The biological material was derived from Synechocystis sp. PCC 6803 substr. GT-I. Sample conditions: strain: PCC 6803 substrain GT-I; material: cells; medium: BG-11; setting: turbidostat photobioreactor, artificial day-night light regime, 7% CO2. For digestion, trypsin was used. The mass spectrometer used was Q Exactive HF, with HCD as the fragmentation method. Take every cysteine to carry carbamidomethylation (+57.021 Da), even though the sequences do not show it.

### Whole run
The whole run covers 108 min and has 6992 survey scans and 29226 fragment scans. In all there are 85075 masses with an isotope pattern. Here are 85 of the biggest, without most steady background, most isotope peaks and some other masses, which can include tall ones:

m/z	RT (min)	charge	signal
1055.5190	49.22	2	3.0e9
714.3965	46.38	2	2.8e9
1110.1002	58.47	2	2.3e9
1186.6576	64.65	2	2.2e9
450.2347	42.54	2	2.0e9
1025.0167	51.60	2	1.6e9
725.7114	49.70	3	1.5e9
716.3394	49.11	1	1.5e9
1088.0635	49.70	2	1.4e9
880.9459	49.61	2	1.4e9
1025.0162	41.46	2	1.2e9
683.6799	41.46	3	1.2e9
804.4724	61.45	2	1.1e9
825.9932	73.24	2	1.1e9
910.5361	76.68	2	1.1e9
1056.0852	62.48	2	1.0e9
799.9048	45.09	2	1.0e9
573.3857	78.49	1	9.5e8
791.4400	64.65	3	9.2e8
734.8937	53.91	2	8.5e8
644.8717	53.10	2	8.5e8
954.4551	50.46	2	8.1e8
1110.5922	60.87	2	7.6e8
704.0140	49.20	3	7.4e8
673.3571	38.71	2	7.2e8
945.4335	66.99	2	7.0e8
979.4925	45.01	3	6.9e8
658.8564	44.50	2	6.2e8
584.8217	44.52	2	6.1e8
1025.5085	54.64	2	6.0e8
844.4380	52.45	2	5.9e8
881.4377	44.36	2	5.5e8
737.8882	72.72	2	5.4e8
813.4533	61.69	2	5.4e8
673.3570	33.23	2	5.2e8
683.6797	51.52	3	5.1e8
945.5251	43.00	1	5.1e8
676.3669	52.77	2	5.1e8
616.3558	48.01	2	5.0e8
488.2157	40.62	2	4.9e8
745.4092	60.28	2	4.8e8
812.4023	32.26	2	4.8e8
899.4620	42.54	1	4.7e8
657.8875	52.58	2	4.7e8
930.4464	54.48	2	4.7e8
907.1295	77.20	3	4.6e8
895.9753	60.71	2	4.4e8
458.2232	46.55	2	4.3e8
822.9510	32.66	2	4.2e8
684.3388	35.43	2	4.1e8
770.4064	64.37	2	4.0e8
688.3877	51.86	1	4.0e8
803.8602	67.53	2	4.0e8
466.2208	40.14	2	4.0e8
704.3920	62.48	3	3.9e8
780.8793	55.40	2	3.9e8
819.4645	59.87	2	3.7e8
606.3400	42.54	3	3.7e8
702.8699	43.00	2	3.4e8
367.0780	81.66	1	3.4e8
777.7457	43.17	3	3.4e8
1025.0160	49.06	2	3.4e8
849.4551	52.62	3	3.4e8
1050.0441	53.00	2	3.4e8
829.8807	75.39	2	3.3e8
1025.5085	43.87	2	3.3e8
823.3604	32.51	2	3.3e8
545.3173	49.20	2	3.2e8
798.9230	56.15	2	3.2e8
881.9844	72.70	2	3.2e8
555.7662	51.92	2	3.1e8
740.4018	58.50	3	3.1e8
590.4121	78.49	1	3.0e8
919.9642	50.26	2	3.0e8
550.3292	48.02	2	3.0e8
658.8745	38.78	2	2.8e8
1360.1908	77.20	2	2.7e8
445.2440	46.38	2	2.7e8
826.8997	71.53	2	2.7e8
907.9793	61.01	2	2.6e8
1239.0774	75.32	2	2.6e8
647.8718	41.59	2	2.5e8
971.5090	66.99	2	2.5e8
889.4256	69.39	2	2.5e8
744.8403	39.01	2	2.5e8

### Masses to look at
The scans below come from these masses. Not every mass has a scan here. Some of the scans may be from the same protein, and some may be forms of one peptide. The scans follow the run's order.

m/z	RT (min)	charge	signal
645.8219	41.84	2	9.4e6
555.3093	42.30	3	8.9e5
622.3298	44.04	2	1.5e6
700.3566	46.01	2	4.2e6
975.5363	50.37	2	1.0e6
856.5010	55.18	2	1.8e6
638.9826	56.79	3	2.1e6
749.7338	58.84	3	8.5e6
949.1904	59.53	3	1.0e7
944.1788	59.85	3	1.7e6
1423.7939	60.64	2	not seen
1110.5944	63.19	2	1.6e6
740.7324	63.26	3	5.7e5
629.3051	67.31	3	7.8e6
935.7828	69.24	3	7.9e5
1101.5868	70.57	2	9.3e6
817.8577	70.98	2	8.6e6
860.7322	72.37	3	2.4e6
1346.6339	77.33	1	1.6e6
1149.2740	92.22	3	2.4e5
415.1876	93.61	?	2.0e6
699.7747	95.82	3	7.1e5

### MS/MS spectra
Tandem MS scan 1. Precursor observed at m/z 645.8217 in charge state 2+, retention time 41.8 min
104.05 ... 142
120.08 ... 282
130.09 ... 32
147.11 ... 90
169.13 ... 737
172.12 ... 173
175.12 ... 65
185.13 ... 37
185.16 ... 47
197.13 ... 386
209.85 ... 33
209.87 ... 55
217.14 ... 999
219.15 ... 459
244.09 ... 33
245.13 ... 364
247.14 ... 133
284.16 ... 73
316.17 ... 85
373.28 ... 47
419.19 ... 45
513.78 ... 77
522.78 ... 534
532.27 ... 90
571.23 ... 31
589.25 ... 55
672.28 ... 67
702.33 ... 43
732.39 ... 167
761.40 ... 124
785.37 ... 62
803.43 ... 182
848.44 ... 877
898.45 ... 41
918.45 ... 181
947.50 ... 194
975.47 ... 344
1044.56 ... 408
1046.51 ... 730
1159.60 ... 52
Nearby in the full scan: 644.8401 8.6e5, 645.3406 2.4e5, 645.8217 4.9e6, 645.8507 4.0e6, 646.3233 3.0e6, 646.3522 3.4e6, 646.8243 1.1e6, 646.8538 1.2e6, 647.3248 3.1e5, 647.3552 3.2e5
Interpretation: MLAGDASILDER
P(correct): 0.99
Runners-up: none in contention
Matched peaks: M immonium = 104.05; y1 = 175.12; int(LA) = 185.13; a2 = 217.14; int(AGD) = 244.09; b2 = 245.13; b3 = 316.17; y3 = 419.19; y4 = 532.27; y6 = 732.39; y7 = 803.43; y8 = 918.45; y9 = 975.47; y10 = 1046.51; y11 = 1159.60

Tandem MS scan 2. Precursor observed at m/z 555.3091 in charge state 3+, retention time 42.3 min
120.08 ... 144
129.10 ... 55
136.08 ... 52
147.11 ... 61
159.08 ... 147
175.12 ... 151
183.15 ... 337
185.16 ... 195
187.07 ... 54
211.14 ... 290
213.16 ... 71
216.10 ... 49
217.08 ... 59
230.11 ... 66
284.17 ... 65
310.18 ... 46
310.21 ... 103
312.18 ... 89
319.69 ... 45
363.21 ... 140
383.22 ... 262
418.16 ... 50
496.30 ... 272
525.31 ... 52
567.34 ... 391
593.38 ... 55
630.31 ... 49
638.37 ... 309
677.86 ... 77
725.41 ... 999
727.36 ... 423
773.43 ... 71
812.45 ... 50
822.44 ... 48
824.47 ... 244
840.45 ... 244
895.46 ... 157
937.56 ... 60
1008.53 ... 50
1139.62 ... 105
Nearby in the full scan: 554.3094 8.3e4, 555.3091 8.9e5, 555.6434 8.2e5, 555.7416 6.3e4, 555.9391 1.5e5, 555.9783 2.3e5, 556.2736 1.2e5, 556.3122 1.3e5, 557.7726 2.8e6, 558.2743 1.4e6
Interpretation: PLVSQSDLVSAAIAHR
P(correct): 0.99
Runners-up: none in contention
Matched peaks: int(SA) = 159.08; y1 = 175.12; a2 = 183.15; int(LV-CO) = 185.16; b2 = 211.14; int(LV) = 213.16; int(SQ) = 216.10; int(SAA) = 230.11; y5++ = 284.17; b3 = 310.21; y2 = 312.18; y6++ = 319.69; y7++ = 363.21; y3 = 383.22; int(SQSD) = 418.16; y4 = 496.30; b5 = 525.31; y5 = 567.34; y6 = 638.37; y13++ = 677.86; y7 = 725.41; b7 = 727.36; a8 = 812.45; b8-H2O = 822.44; y8 = 824.47; b8 = 840.45; y9 = 937.56; b10-H2O = 1008.53; y11 = 1139.62

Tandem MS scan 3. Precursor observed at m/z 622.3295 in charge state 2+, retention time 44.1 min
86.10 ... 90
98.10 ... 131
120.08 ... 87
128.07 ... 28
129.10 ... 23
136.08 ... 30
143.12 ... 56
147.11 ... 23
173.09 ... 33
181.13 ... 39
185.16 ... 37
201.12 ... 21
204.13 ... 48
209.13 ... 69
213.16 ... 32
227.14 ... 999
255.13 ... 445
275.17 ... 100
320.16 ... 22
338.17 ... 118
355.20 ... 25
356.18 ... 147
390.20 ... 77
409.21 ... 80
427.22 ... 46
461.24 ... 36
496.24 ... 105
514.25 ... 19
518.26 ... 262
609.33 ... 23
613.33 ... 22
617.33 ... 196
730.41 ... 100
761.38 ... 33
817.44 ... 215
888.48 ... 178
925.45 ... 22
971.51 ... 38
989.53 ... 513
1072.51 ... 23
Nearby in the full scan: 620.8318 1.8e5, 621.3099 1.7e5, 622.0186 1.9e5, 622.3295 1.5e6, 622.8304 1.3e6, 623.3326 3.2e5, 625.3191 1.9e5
Interpretation: [Delta:H(2)C(2)]-EVTASLVGADAGK
P(correct): 0.85
Runners-up: none in contention
Matched peaks: L/I immonium = 86.10; a1 = 128.07; y1-H2O = 129.10; y1 = 147.11; int(TA) = 173.09; int(LV-CO) = 185.16; int(VT) = 201.12; y2 = 204.13; int(LV) = 213.16; a2 = 227.14; b2 = 255.13; y3 = 275.17; b3-H2O = 338.17; b3 = 356.18; y4 = 390.20; b4-H2O = 409.21; b4 = 427.22; y5 = 461.24; b5-H2O = 496.24; b5 = 514.25; y6 = 518.26; b6-H2O = 609.33; parent-H2O++ = 613.33; y7 = 617.33; y8 = 730.41; y9 = 817.44; y10 = 888.48; y11-H2O = 971.51; y11 = 989.53

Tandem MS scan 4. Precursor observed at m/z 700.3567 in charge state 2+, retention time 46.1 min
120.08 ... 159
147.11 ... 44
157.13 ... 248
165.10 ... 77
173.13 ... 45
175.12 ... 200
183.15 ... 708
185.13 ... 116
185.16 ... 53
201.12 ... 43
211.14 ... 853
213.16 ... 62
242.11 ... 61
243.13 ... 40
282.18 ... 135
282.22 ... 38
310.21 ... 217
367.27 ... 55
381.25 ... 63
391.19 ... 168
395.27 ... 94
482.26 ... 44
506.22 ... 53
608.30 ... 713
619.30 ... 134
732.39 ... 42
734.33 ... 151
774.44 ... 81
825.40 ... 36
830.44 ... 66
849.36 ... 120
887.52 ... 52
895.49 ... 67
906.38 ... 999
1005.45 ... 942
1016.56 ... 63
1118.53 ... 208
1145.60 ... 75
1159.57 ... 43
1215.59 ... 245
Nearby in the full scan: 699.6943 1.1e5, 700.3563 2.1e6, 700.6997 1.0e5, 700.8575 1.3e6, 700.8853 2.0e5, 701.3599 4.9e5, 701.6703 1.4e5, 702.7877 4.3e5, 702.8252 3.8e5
Interpretation: ALPLVGDDIDTDR
P(correct): 0.99
Runners-up: none in contention
Matched peaks: a2 = 157.13; y1 = 175.12; int(LP-CO) = 183.15; b2 = 185.13; int(LV-CO) = 185.16; int(LP) = 211.14; int(LV) = 213.16; b3 = 282.18; int(PLV) = 310.21; a4 = 367.27; y3 = 391.19; b4 = 395.27; int(PLVGD) = 482.26; y4 = 506.22; y11++ = 608.30; y5 = 619.30; y6 = 734.33; y7 = 849.36; y8 = 906.38; y9 = 1005.45; y10 = 1118.53; y11 = 1215.59
Apparently also in the isolation window: AALEEISQLEAVK, charge 2, m/z 700.89; its peaks: y1 = 147.11; y7 = 774.44; y8 = 887.52; y9 = 1016.56; y10 = 1145.60

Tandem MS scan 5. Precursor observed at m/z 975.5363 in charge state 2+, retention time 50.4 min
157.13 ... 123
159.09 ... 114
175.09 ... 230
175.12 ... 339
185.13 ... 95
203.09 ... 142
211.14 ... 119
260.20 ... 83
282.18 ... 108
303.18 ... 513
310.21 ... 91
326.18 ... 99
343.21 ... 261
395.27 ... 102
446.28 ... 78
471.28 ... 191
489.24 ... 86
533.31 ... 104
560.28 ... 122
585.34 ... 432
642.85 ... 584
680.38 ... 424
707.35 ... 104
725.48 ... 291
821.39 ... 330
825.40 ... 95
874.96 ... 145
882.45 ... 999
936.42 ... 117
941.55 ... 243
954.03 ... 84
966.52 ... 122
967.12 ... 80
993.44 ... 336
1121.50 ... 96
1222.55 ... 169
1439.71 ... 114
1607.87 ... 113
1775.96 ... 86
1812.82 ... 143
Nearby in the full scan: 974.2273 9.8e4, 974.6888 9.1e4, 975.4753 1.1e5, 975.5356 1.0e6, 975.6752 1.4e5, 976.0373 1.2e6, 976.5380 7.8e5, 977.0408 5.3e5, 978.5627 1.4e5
Against scan 4, this peptide measures about 550.36 Da heavier. The peaks in common include scan 4's b2, b3, b4 and y1. Moved by the same mass: scan 4's y3 to 941.55 (y8 here).
Interpretation: ALPLVGDDIDTDRIIPAR
P(correct): 0.99
Runners-up: none in contention
Matched peaks: a2 = 157.13; y1 = 175.12; b2 = 185.13; int(LP) = 211.14; b3 = 282.18; int(PLV) = 310.21; y3-NH3 = 326.18; y3 = 343.21; b4 = 395.27; y10++ = 585.34; y11++ = 642.85; y6 = 725.48; y16-NH3++ = 874.96; y8 = 941.55; parent-H2O++ = 966.52; y13-NH3 = 1439.71; b15 = 1607.87; b17 = 1775.96

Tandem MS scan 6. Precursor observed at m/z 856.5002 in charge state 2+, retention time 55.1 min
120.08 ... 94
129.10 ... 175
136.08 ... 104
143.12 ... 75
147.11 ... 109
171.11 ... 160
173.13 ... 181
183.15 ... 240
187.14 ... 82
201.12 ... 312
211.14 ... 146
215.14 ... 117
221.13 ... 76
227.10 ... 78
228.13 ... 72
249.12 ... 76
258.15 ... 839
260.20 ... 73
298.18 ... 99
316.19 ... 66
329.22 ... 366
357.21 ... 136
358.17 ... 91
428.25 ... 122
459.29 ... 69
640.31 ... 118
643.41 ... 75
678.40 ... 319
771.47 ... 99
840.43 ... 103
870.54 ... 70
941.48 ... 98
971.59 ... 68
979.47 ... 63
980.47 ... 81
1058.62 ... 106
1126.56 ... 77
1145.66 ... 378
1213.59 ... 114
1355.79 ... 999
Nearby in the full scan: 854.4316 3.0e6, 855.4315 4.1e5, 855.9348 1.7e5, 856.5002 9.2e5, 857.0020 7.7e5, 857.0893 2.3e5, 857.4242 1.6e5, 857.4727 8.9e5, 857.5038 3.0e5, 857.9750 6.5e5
Interpretation: SLGVPISSTVQAIQAIK
P(correct): 0.99
Runners-up: none in contention
Matched peaks: y1-H2O = 129.10; int(LG-CO) = 143.12; y1 = 147.11; int(LG) = 171.11; a2 = 173.13; int(PI-CO) = 183.15; b2 = 201.12; int(PI) = 211.14; int(VQ) = 228.13; b3 = 258.15; y2 = 260.20; int(PIS) = 298.18; a4 = 329.22; b4 = 357.21; y4 = 459.29; y6 = 643.41; y13++ = 678.40; y7 = 771.47; y8 = 870.54; y9 = 971.59; y10 = 1058.62; y11 = 1145.66; y13 = 1355.79

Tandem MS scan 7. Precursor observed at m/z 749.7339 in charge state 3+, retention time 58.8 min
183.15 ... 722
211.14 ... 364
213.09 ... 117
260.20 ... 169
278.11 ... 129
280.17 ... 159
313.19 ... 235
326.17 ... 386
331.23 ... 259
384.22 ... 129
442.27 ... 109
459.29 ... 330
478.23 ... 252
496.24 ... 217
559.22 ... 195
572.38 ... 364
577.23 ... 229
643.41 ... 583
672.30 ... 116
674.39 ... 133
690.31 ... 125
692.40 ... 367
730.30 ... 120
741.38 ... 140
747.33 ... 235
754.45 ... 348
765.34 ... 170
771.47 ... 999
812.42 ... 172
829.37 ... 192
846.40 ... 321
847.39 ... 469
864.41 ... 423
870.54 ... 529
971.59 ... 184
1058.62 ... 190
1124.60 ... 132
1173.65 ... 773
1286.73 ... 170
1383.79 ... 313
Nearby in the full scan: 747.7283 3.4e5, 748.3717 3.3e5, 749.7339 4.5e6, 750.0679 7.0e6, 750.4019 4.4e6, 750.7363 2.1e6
Relative to scan 6, this peptide measures about 535.19 Da heavier. Recurring here: scan 6's y2, y4, y6, y7, y8, y9 and y10.
Interpretation: ETYNSLGVPIS[Formyl]STVQAIQAIK
P(correct): 0.85
Runners-up: none in contention
Matched peaks: int(PI-CO) = 183.15; int(PI) = 211.14; b2-H2O = 213.09; y2 = 260.20; int(YN) = 278.11; int(QAI) = 313.19; int(PIS[Formyl]) = 326.17; y3 = 331.23; int(AIQA) = 384.22; y4-NH3 = 442.27; y4 = 459.29; int(YNSL) = 478.23; y5 = 572.38; b5-H2O = 577.23; y6 = 643.41; b6-H2O = 690.31; y13++ = 692.40; b7-H2O = 747.33; y7-NH3 = 754.45; b7 = 765.34; y7 = 771.47; b8-H2O = 846.40; b8-NH3 = 847.39; b8 = 864.41; y8 = 870.54; y9 = 971.59; y10 = 1058.62; y11 = 1173.65; y12 = 1286.73; y13 = 1383.79

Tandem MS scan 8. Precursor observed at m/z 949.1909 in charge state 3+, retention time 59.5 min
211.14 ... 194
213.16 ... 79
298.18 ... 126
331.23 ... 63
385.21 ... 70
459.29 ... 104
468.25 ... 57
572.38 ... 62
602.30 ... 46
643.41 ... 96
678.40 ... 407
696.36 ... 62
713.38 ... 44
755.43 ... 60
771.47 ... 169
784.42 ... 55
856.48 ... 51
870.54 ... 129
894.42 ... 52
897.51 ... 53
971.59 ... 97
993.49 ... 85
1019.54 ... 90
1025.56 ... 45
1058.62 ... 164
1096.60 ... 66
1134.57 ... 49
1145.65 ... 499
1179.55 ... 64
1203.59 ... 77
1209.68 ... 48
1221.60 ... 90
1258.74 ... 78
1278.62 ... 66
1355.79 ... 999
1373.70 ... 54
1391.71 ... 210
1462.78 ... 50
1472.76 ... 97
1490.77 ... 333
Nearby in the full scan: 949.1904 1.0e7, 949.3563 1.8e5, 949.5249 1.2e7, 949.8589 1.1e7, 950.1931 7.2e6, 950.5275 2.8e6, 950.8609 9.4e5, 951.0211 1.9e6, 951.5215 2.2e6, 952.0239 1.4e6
Compared with scan 6, the neutral mass is about 1133.57 Da heavier. Shared peaks include that scan's y6, y7, y8, y9, y10, y11, y13 and y13++. Moved by the same mass: scan 6's b3 to 1391.71 (b13 here), b4 to 1490.77 (b14 here).
Interpretation: VLN[Deamidated]GLKETYN[Deamidated]SLGVPISSTVQAIQAIK
P(correct): 0.95
Runners-up: none in contention
Matched peaks: int(PI) = 211.14; b2 = 213.16; int(PIS) = 298.18; y3 = 331.23; b4 = 385.21; y4 = 459.29; y5 = 572.38; b11-H2O++ = 602.30; y6 = 643.41; y13++ = 678.40; b13++ = 696.36; b7 = 755.43; y7 = 771.47; b8 = 856.48; y8 = 870.54; y9 = 971.59; b9 = 1019.54; y10 = 1058.62; b10 = 1134.57; y11 = 1145.65; b11-H2O = 1203.59; b11 = 1221.60; y12 = 1258.74; y13 = 1355.79; b13-H2O = 1373.70; b13 = 1391.71; a14 = 1462.78; b14-H2O = 1472.76; b14 = 1490.77

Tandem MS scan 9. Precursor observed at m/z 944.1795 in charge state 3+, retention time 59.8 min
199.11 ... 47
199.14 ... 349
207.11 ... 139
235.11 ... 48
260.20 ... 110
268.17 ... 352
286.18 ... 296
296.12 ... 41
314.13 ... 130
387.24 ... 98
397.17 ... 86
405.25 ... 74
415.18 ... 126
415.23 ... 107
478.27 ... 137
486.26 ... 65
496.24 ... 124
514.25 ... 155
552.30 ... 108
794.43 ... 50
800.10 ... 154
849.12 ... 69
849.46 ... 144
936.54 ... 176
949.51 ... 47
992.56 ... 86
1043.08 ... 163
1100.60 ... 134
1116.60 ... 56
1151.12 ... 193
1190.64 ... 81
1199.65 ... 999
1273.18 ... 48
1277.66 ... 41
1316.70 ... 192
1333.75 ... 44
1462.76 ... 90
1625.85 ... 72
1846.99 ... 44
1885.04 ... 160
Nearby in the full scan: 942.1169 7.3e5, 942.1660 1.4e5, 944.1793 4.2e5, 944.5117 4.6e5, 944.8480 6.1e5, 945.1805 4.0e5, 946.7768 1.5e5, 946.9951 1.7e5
Interpretation: VVSFPTDTVPALAVRPEN[Deamidated]SALIYELK
P(correct): 0.85
Runners-up: none in contention
Matched peaks: int(PT) = 199.11; b2 = 199.14; int(SF-CO) = 207.11; int(SF) = 235.11; y2 = 260.20; b3-H2O = 268.17; b3 = 286.18; int(PTD-H2O) = 296.12; int(PTD) = 314.13; int(PTDT) = 415.18; b4-H2O = 415.23; int(PTDTV) = 514.25; y4 = 552.30; y23+++ = 849.12; y23+++ M+1 = 849.46; y8 = 936.54; y18++ = 992.56; y19++ = 1043.08; y20++ = 1100.60; y21++ = 1151.12; y22-H2O++ = 1190.64; y22++ = 1199.65; y23++ = 1273.18; y11 = 1277.66; y24++ = 1316.70; y17 = 1885.04

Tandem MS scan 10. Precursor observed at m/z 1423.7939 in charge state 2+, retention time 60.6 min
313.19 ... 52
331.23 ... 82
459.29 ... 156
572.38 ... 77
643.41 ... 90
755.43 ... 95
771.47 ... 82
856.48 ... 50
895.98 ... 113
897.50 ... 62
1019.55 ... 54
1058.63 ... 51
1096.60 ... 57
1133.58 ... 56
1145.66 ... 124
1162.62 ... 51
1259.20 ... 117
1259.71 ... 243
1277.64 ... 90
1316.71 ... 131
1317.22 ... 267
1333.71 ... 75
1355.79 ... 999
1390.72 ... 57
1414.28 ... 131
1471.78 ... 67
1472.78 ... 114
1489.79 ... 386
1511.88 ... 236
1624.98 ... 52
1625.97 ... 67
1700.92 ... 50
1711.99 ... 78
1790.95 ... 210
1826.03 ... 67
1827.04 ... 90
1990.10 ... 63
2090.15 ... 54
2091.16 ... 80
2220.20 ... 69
Interpretation: VLN[Deamidated]GLKETYNSLGVPISSTVQAIQAIK picked at isotope +2
P(correct): 0.90
Runners-up: none in contention
Matched peaks: int(QAI) = 313.19; y3 = 331.23; y4 = 459.29; y5 = 572.38; y6 = 643.41; b7 = 755.43; y7 = 771.47; b8 = 856.48; b9 = 1019.55; y10 = 1058.63; b10 = 1133.58; y11 = 1145.66; y24++ = 1259.20; y24++ M+1 = 1259.71; y25++ = 1316.71; y25++ M+1 = 1317.22; b12 = 1333.71; y13 = 1355.79; b13 = 1390.72; parent-NH3++ = 1414.28; b14-H2O = 1471.78; b14-NH3 = 1472.78; b14 = 1489.79; y15 = 1511.88; y16 = 1624.98; y16 M+1 = 1625.97; y17 = 1711.99; y18 = 1826.03; y18 M+1 = 1827.04; y20 = 2090.15; y20 M+1 = 2091.16

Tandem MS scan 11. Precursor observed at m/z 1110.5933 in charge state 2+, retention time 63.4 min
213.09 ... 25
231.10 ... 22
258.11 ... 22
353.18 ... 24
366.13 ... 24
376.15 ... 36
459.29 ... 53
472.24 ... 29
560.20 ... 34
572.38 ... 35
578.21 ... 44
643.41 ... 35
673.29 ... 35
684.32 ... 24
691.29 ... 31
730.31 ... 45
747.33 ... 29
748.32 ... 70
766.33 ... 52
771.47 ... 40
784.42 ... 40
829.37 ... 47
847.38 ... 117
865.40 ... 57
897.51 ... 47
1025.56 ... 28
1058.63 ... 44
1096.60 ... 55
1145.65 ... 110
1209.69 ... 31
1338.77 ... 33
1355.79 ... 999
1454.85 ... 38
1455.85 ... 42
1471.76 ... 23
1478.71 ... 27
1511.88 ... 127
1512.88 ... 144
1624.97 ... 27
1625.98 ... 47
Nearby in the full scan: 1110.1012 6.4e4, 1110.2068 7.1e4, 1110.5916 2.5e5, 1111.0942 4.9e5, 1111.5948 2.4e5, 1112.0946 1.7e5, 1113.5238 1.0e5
Compared with scan 8, the neutral mass is about 625.38 Da lighter. Recurring here: that scan's y4, y5, y6, y7, y10, y11 and y13. Shifted by that mass: that scan's b8 to 231.10 (b2 here), b13 to 766.33 (b7 here), b14 to 865.40 (b8 here).
Interpretation: ETYN[Deamidated]SLGVPISSTVQAIQAIK
P(correct): 0.95
Runners-up: none in contention
Matched peaks: b2-H2O = 213.09; b2 = 231.10; int(YN[Deamidated]S) = 366.13; b3-H2O = 376.15; y4 = 459.29; y5 = 572.38; b5-H2O = 578.21; y6 = 643.41; b6-H2O = 691.29; b7-H2O = 748.32; b7 = 766.33; y7 = 771.47; b8-H2O = 847.38; b8 = 865.40; y10 = 1058.63; y11 = 1145.65; y13-NH3 = 1338.77; y13 = 1355.79; y14 = 1454.85; y14 M+1 = 1455.85; y15 = 1511.88; y15 M+1 = 1512.88; y16 = 1624.97; y16 M+1 = 1625.98

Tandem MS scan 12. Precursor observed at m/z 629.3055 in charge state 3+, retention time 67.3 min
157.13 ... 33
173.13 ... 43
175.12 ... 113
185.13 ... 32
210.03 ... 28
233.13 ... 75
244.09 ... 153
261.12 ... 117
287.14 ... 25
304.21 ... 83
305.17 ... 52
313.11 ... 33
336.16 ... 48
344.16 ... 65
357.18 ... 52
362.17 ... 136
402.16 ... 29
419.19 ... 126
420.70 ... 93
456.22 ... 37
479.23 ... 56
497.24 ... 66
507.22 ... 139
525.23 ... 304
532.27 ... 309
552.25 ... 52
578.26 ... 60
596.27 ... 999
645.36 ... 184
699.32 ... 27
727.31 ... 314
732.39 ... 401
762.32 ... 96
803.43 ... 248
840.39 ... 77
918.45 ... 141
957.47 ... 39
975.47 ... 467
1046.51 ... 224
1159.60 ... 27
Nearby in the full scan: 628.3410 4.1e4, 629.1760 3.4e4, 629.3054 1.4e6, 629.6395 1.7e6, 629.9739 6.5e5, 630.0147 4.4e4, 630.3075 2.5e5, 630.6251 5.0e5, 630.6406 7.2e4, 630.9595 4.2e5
Against scan 1, this peptide measures about 595.27 Da heavier. Shared peaks include scan 1's y3, y4, y6, y7, y8, y9, y10 and y11. Moved by the same mass: that scan's b2 to 840.39 (b7 here).
Interpretation: [Delta:H(2)C(2)]-YATYAMLAGDASILDER
P(correct): 0.85
Runners-up: none in contention
Matched peaks: int(LA-CO) = 157.13; y1 = 175.12; int(LA) = 185.13; a2 = 233.13; int(AGD) = 244.09; b2 = 261.12; y2-NH3 = 287.14; int(ATY) = 336.16; b3-H2O = 344.16; int(LAGD) = 357.18; b3 = 362.17; y3-NH3 = 402.16; y3 = 419.19; int(YAML) = 479.23; a4 = 497.24; b4-H2O = 507.22; b4 = 525.23; y4 = 532.27; b5-H2O = 578.26; b5 = 596.27; y5 = 645.36; a6 = 699.32; b6 = 727.31; y6 = 732.39; y7 = 803.43; b7 = 840.39; y8 = 918.45; y9-H2O = 957.47; y9 = 975.47; y10 = 1046.51; y11 = 1159.60

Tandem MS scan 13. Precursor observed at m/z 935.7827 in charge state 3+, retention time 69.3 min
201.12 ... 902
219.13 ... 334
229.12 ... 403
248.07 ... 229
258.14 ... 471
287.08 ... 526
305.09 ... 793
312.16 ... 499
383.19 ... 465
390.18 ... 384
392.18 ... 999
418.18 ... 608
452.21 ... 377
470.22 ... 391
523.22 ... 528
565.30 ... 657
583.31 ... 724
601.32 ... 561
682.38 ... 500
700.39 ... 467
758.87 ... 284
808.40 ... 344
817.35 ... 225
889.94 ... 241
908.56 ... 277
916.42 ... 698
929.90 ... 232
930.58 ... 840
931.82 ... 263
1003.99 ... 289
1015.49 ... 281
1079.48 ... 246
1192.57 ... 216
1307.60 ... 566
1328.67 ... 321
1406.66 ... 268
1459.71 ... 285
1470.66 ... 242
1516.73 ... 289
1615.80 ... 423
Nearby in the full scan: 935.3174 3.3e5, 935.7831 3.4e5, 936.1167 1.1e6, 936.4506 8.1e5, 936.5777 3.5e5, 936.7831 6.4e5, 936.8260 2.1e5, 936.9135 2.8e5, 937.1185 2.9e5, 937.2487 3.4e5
Interpretation: EVTASLVGADAGKEMGVYLDYICSGLS
P(correct): 0.90
Runners-up: none in contention
Matched peaks: a2 = 201.12; y2 = 219.13; b2 = 229.12; int(CS) = 248.07; y3-H2O = 258.14; int(CSG-H2O) = 287.08; int(CSG) = 305.09; b3-H2O = 312.16; b4-H2O = 383.19; int(YLD) = 392.18; int(ICSG) = 418.18; b5-H2O = 470.22; y5 = 523.22; b6-H2O = 583.31; b6 = 601.32; b7-H2O = 682.38; b7 = 700.39; b16++ = 758.87; b17++ = 808.40; b18++ = 889.94; b20++ = 1003.99; b14 = 1328.67; b15 = 1459.71; b16 = 1516.73; b17 = 1615.80

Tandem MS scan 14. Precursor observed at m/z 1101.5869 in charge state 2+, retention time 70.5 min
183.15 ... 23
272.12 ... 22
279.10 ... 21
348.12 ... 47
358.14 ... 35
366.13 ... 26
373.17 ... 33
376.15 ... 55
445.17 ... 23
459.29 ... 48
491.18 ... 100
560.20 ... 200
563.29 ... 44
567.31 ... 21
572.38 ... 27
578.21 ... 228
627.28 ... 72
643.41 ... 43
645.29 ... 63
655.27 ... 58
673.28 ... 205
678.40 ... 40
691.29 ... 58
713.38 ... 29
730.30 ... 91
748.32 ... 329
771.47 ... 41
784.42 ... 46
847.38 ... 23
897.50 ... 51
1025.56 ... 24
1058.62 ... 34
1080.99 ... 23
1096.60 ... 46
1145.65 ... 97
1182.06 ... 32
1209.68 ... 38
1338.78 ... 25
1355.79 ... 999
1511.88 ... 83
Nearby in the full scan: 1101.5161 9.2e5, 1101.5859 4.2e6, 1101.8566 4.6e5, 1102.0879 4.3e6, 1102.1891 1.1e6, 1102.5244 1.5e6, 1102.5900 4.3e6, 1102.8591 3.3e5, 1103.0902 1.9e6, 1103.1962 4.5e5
Against scan 11, the neutral mass is about 18.01 Da lighter. Shared peaks include that scan's y4, y5, y6, y7, y10, y11, y13 and y15. Shifted by that mass: that scan's b7 to 748.32, b8 to 847.38.
Interpretation: ETYN[Ammonia-loss]SLGVPISSTVQAIQAIK
P(correct): 0.75
Runners-up: none in contention
Matched peaks: int(YN[Ammonia-loss]S) = 348.12; b3-H2O = 376.15; y4 = 459.29; b4 = 491.18; b5-H2O = 560.20; y5 = 572.38; b5 = 578.21; y6 = 643.41; b6-H2O = 673.28; y13++ = 678.40; b6 = 691.29; b7-H2O = 730.30; b7 = 748.32; y7 = 771.47; b8 = 847.38; y10 = 1058.62; y11 = 1145.65; y13 = 1355.79; y15 = 1511.88

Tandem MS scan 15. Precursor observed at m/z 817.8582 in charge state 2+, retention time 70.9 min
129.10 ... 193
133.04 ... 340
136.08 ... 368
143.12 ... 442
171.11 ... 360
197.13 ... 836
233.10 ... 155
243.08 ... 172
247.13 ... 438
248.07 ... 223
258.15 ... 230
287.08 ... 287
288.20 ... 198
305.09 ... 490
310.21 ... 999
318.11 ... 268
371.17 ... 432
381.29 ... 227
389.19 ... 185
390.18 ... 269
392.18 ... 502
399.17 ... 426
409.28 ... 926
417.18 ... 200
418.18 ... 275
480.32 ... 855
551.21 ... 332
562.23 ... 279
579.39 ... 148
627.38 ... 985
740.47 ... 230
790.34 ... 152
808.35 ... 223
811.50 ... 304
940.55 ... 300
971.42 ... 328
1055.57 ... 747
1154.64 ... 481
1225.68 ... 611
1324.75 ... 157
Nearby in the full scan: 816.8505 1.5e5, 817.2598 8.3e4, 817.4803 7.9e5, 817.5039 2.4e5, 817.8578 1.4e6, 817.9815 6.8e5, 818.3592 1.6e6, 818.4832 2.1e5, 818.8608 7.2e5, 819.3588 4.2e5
Interpretation: EMGVYLDYICSGLS[Formyl]
P(correct): 0.35
Runners-up: EMGVYLDYICS[Formyl]GLS - 0.05
Too few site-determining ions to place the modification firmly.
Matched peaks (top candidate): C(cam) immonium = 133.04; Y immonium = 136.08; a2 = 233.10; b2-H2O = 243.08; y2 = 247.13; int(SGL) = 258.15; int(CSG-H2O) = 287.08; int(CSG) = 305.09; b3 = 318.11; a4 = 389.19; int(YLD) = 392.18; b4-H2O = 399.17; b4 = 417.18; int(ICSG) = 418.18; y5 = 551.21; b5-H2O = 562.23; b7-H2O = 790.34; b7 = 808.35; b8 = 971.42

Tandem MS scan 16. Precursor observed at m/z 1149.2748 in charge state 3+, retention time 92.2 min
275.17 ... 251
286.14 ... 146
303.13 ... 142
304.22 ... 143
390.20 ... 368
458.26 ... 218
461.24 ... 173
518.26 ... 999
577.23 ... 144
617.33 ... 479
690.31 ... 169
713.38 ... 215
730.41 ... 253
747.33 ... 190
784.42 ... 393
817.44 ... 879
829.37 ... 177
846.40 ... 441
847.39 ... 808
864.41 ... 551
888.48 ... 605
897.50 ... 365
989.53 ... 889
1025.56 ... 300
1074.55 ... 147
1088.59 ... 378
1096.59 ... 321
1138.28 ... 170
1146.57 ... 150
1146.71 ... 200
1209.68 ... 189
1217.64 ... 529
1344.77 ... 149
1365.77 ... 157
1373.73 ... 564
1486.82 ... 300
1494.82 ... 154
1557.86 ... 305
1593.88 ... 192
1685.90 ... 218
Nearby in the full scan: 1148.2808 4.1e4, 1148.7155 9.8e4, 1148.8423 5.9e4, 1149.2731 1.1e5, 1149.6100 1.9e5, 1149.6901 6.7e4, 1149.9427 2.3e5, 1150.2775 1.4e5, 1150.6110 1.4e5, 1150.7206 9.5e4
Relative to scan 3, this peptide measures about 2202.16 Da heavier. Shared peaks include that scan's y4, y5, y6, y7, y8, y9, y10 and y11.
Interpretation: ETYNSLGVPISSTVQAIQAIK[Formyl]EVTASLVGADAGK
P(correct): 0.90
Runners-up: none in contention
Matched peaks: y3 = 275.17; int(K[Formyl]E) = 286.14; y4 = 390.20; y5 = 461.24; y6 = 518.26; b5-H2O = 577.23; y7 = 617.33; b6-H2O = 690.31; y8-NH3 = 713.38; y8 = 730.41; b7-H2O = 747.33; y9 = 817.44; b8-H2O = 846.40; b8-NH3 = 847.39; b8 = 864.41; y10 = 888.48; y11 = 989.53; b10 = 1074.55; y12 = 1088.59; y13 = 1217.64; y14 = 1373.73; y15 = 1486.82; y16 = 1557.86; y17 = 1685.90

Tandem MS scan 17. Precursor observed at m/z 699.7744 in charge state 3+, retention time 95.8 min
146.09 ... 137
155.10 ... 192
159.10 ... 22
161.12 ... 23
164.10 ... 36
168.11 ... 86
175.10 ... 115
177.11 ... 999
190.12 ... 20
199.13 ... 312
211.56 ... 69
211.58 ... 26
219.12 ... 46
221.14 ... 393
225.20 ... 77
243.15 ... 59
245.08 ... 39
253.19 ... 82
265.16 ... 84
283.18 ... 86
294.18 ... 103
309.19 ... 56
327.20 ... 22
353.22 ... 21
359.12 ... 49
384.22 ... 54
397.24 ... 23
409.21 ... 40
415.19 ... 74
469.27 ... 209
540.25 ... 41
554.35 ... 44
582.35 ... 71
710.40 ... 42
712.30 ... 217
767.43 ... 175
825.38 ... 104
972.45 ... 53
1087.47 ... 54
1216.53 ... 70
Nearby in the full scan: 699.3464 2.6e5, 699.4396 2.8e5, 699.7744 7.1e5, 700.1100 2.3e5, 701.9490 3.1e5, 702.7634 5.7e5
Interpretation: unassigned

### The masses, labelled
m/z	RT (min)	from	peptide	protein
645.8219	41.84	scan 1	MLAGDASILDER	apcB
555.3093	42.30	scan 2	PLVSQSDLVSAAIAHR	L-threonylcarbamoyladenylate synthase (P74144)
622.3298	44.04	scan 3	[Delta:H(2)C(2)]-EVTASLVGADAGK	apcB
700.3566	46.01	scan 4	ALPLVGDDIDTDR	leuD
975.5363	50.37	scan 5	ALPLVGDDIDTDRIIPAR	leuD
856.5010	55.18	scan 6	SLGVPISSTVQAIQAIK	apcB
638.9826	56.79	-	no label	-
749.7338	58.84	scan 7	ETYNSLGVPIS[Formyl]STVQAIQAIK	apcB
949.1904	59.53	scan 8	VLN[Deamidated]GLKETYN[Deamidated]SLGVPISSTVQAIQAIK	apcB
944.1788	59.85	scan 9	VVSFPTDTVPALAVRPEN[Deamidated]SALIYELK	L-threonylcarbamoyladenylate synthase (P74144)
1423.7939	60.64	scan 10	VLN[Deamidated]GLKETYNSLGVPISSTVQAIQAIK picked at isotope +2	apcB
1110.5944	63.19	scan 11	ETYN[Deamidated]SLGVPISSTVQAIQAIK	apcB
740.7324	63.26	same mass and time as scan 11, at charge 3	ETYN[Deamidated]SLGVPISSTVQAIQAIK	apcB
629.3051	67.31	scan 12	[Delta:H(2)C(2)]-YATYAMLAGDASILDER	apcB
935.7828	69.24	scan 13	EVTASLVGADAGKEMGVYLDYICSGLS	apcB
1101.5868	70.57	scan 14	ETYN[Ammonia-loss]SLGVPISSTVQAIQAIK (uncertain)	apcB, if the peptide is right
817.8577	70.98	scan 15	EMGVYLDYICSGLS[Formyl] (only a guess)	apcB, if the peptide is right
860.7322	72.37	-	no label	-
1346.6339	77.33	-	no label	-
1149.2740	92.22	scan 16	ETYNSLGVPISSTVQAIQAIK[Formyl]EVTASLVGADAGK	apcB
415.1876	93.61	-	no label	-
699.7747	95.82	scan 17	no label	-

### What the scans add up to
- Scans 1, 3, 6, 7, 8, 10, 11, 12, 13 and 16: 8 peptides of Allophycocyanin beta chain (apcB, Q01952). These scans cover residues 91-161 of its 161 residues. Scans 14 and 15 may belong here too.
- Scans 2 and 9: 2 peptides of L-threonylcarbamoyladenylate synthase (sll1866, P74144). These scans cover residues 2-43 of its 199 residues.
- Scans 4 and 5: 2 peptides of 3-isopropylmalate dehydratase small subunit (leuD, P74207). These scans cover residues 11-28 of its 200 residues.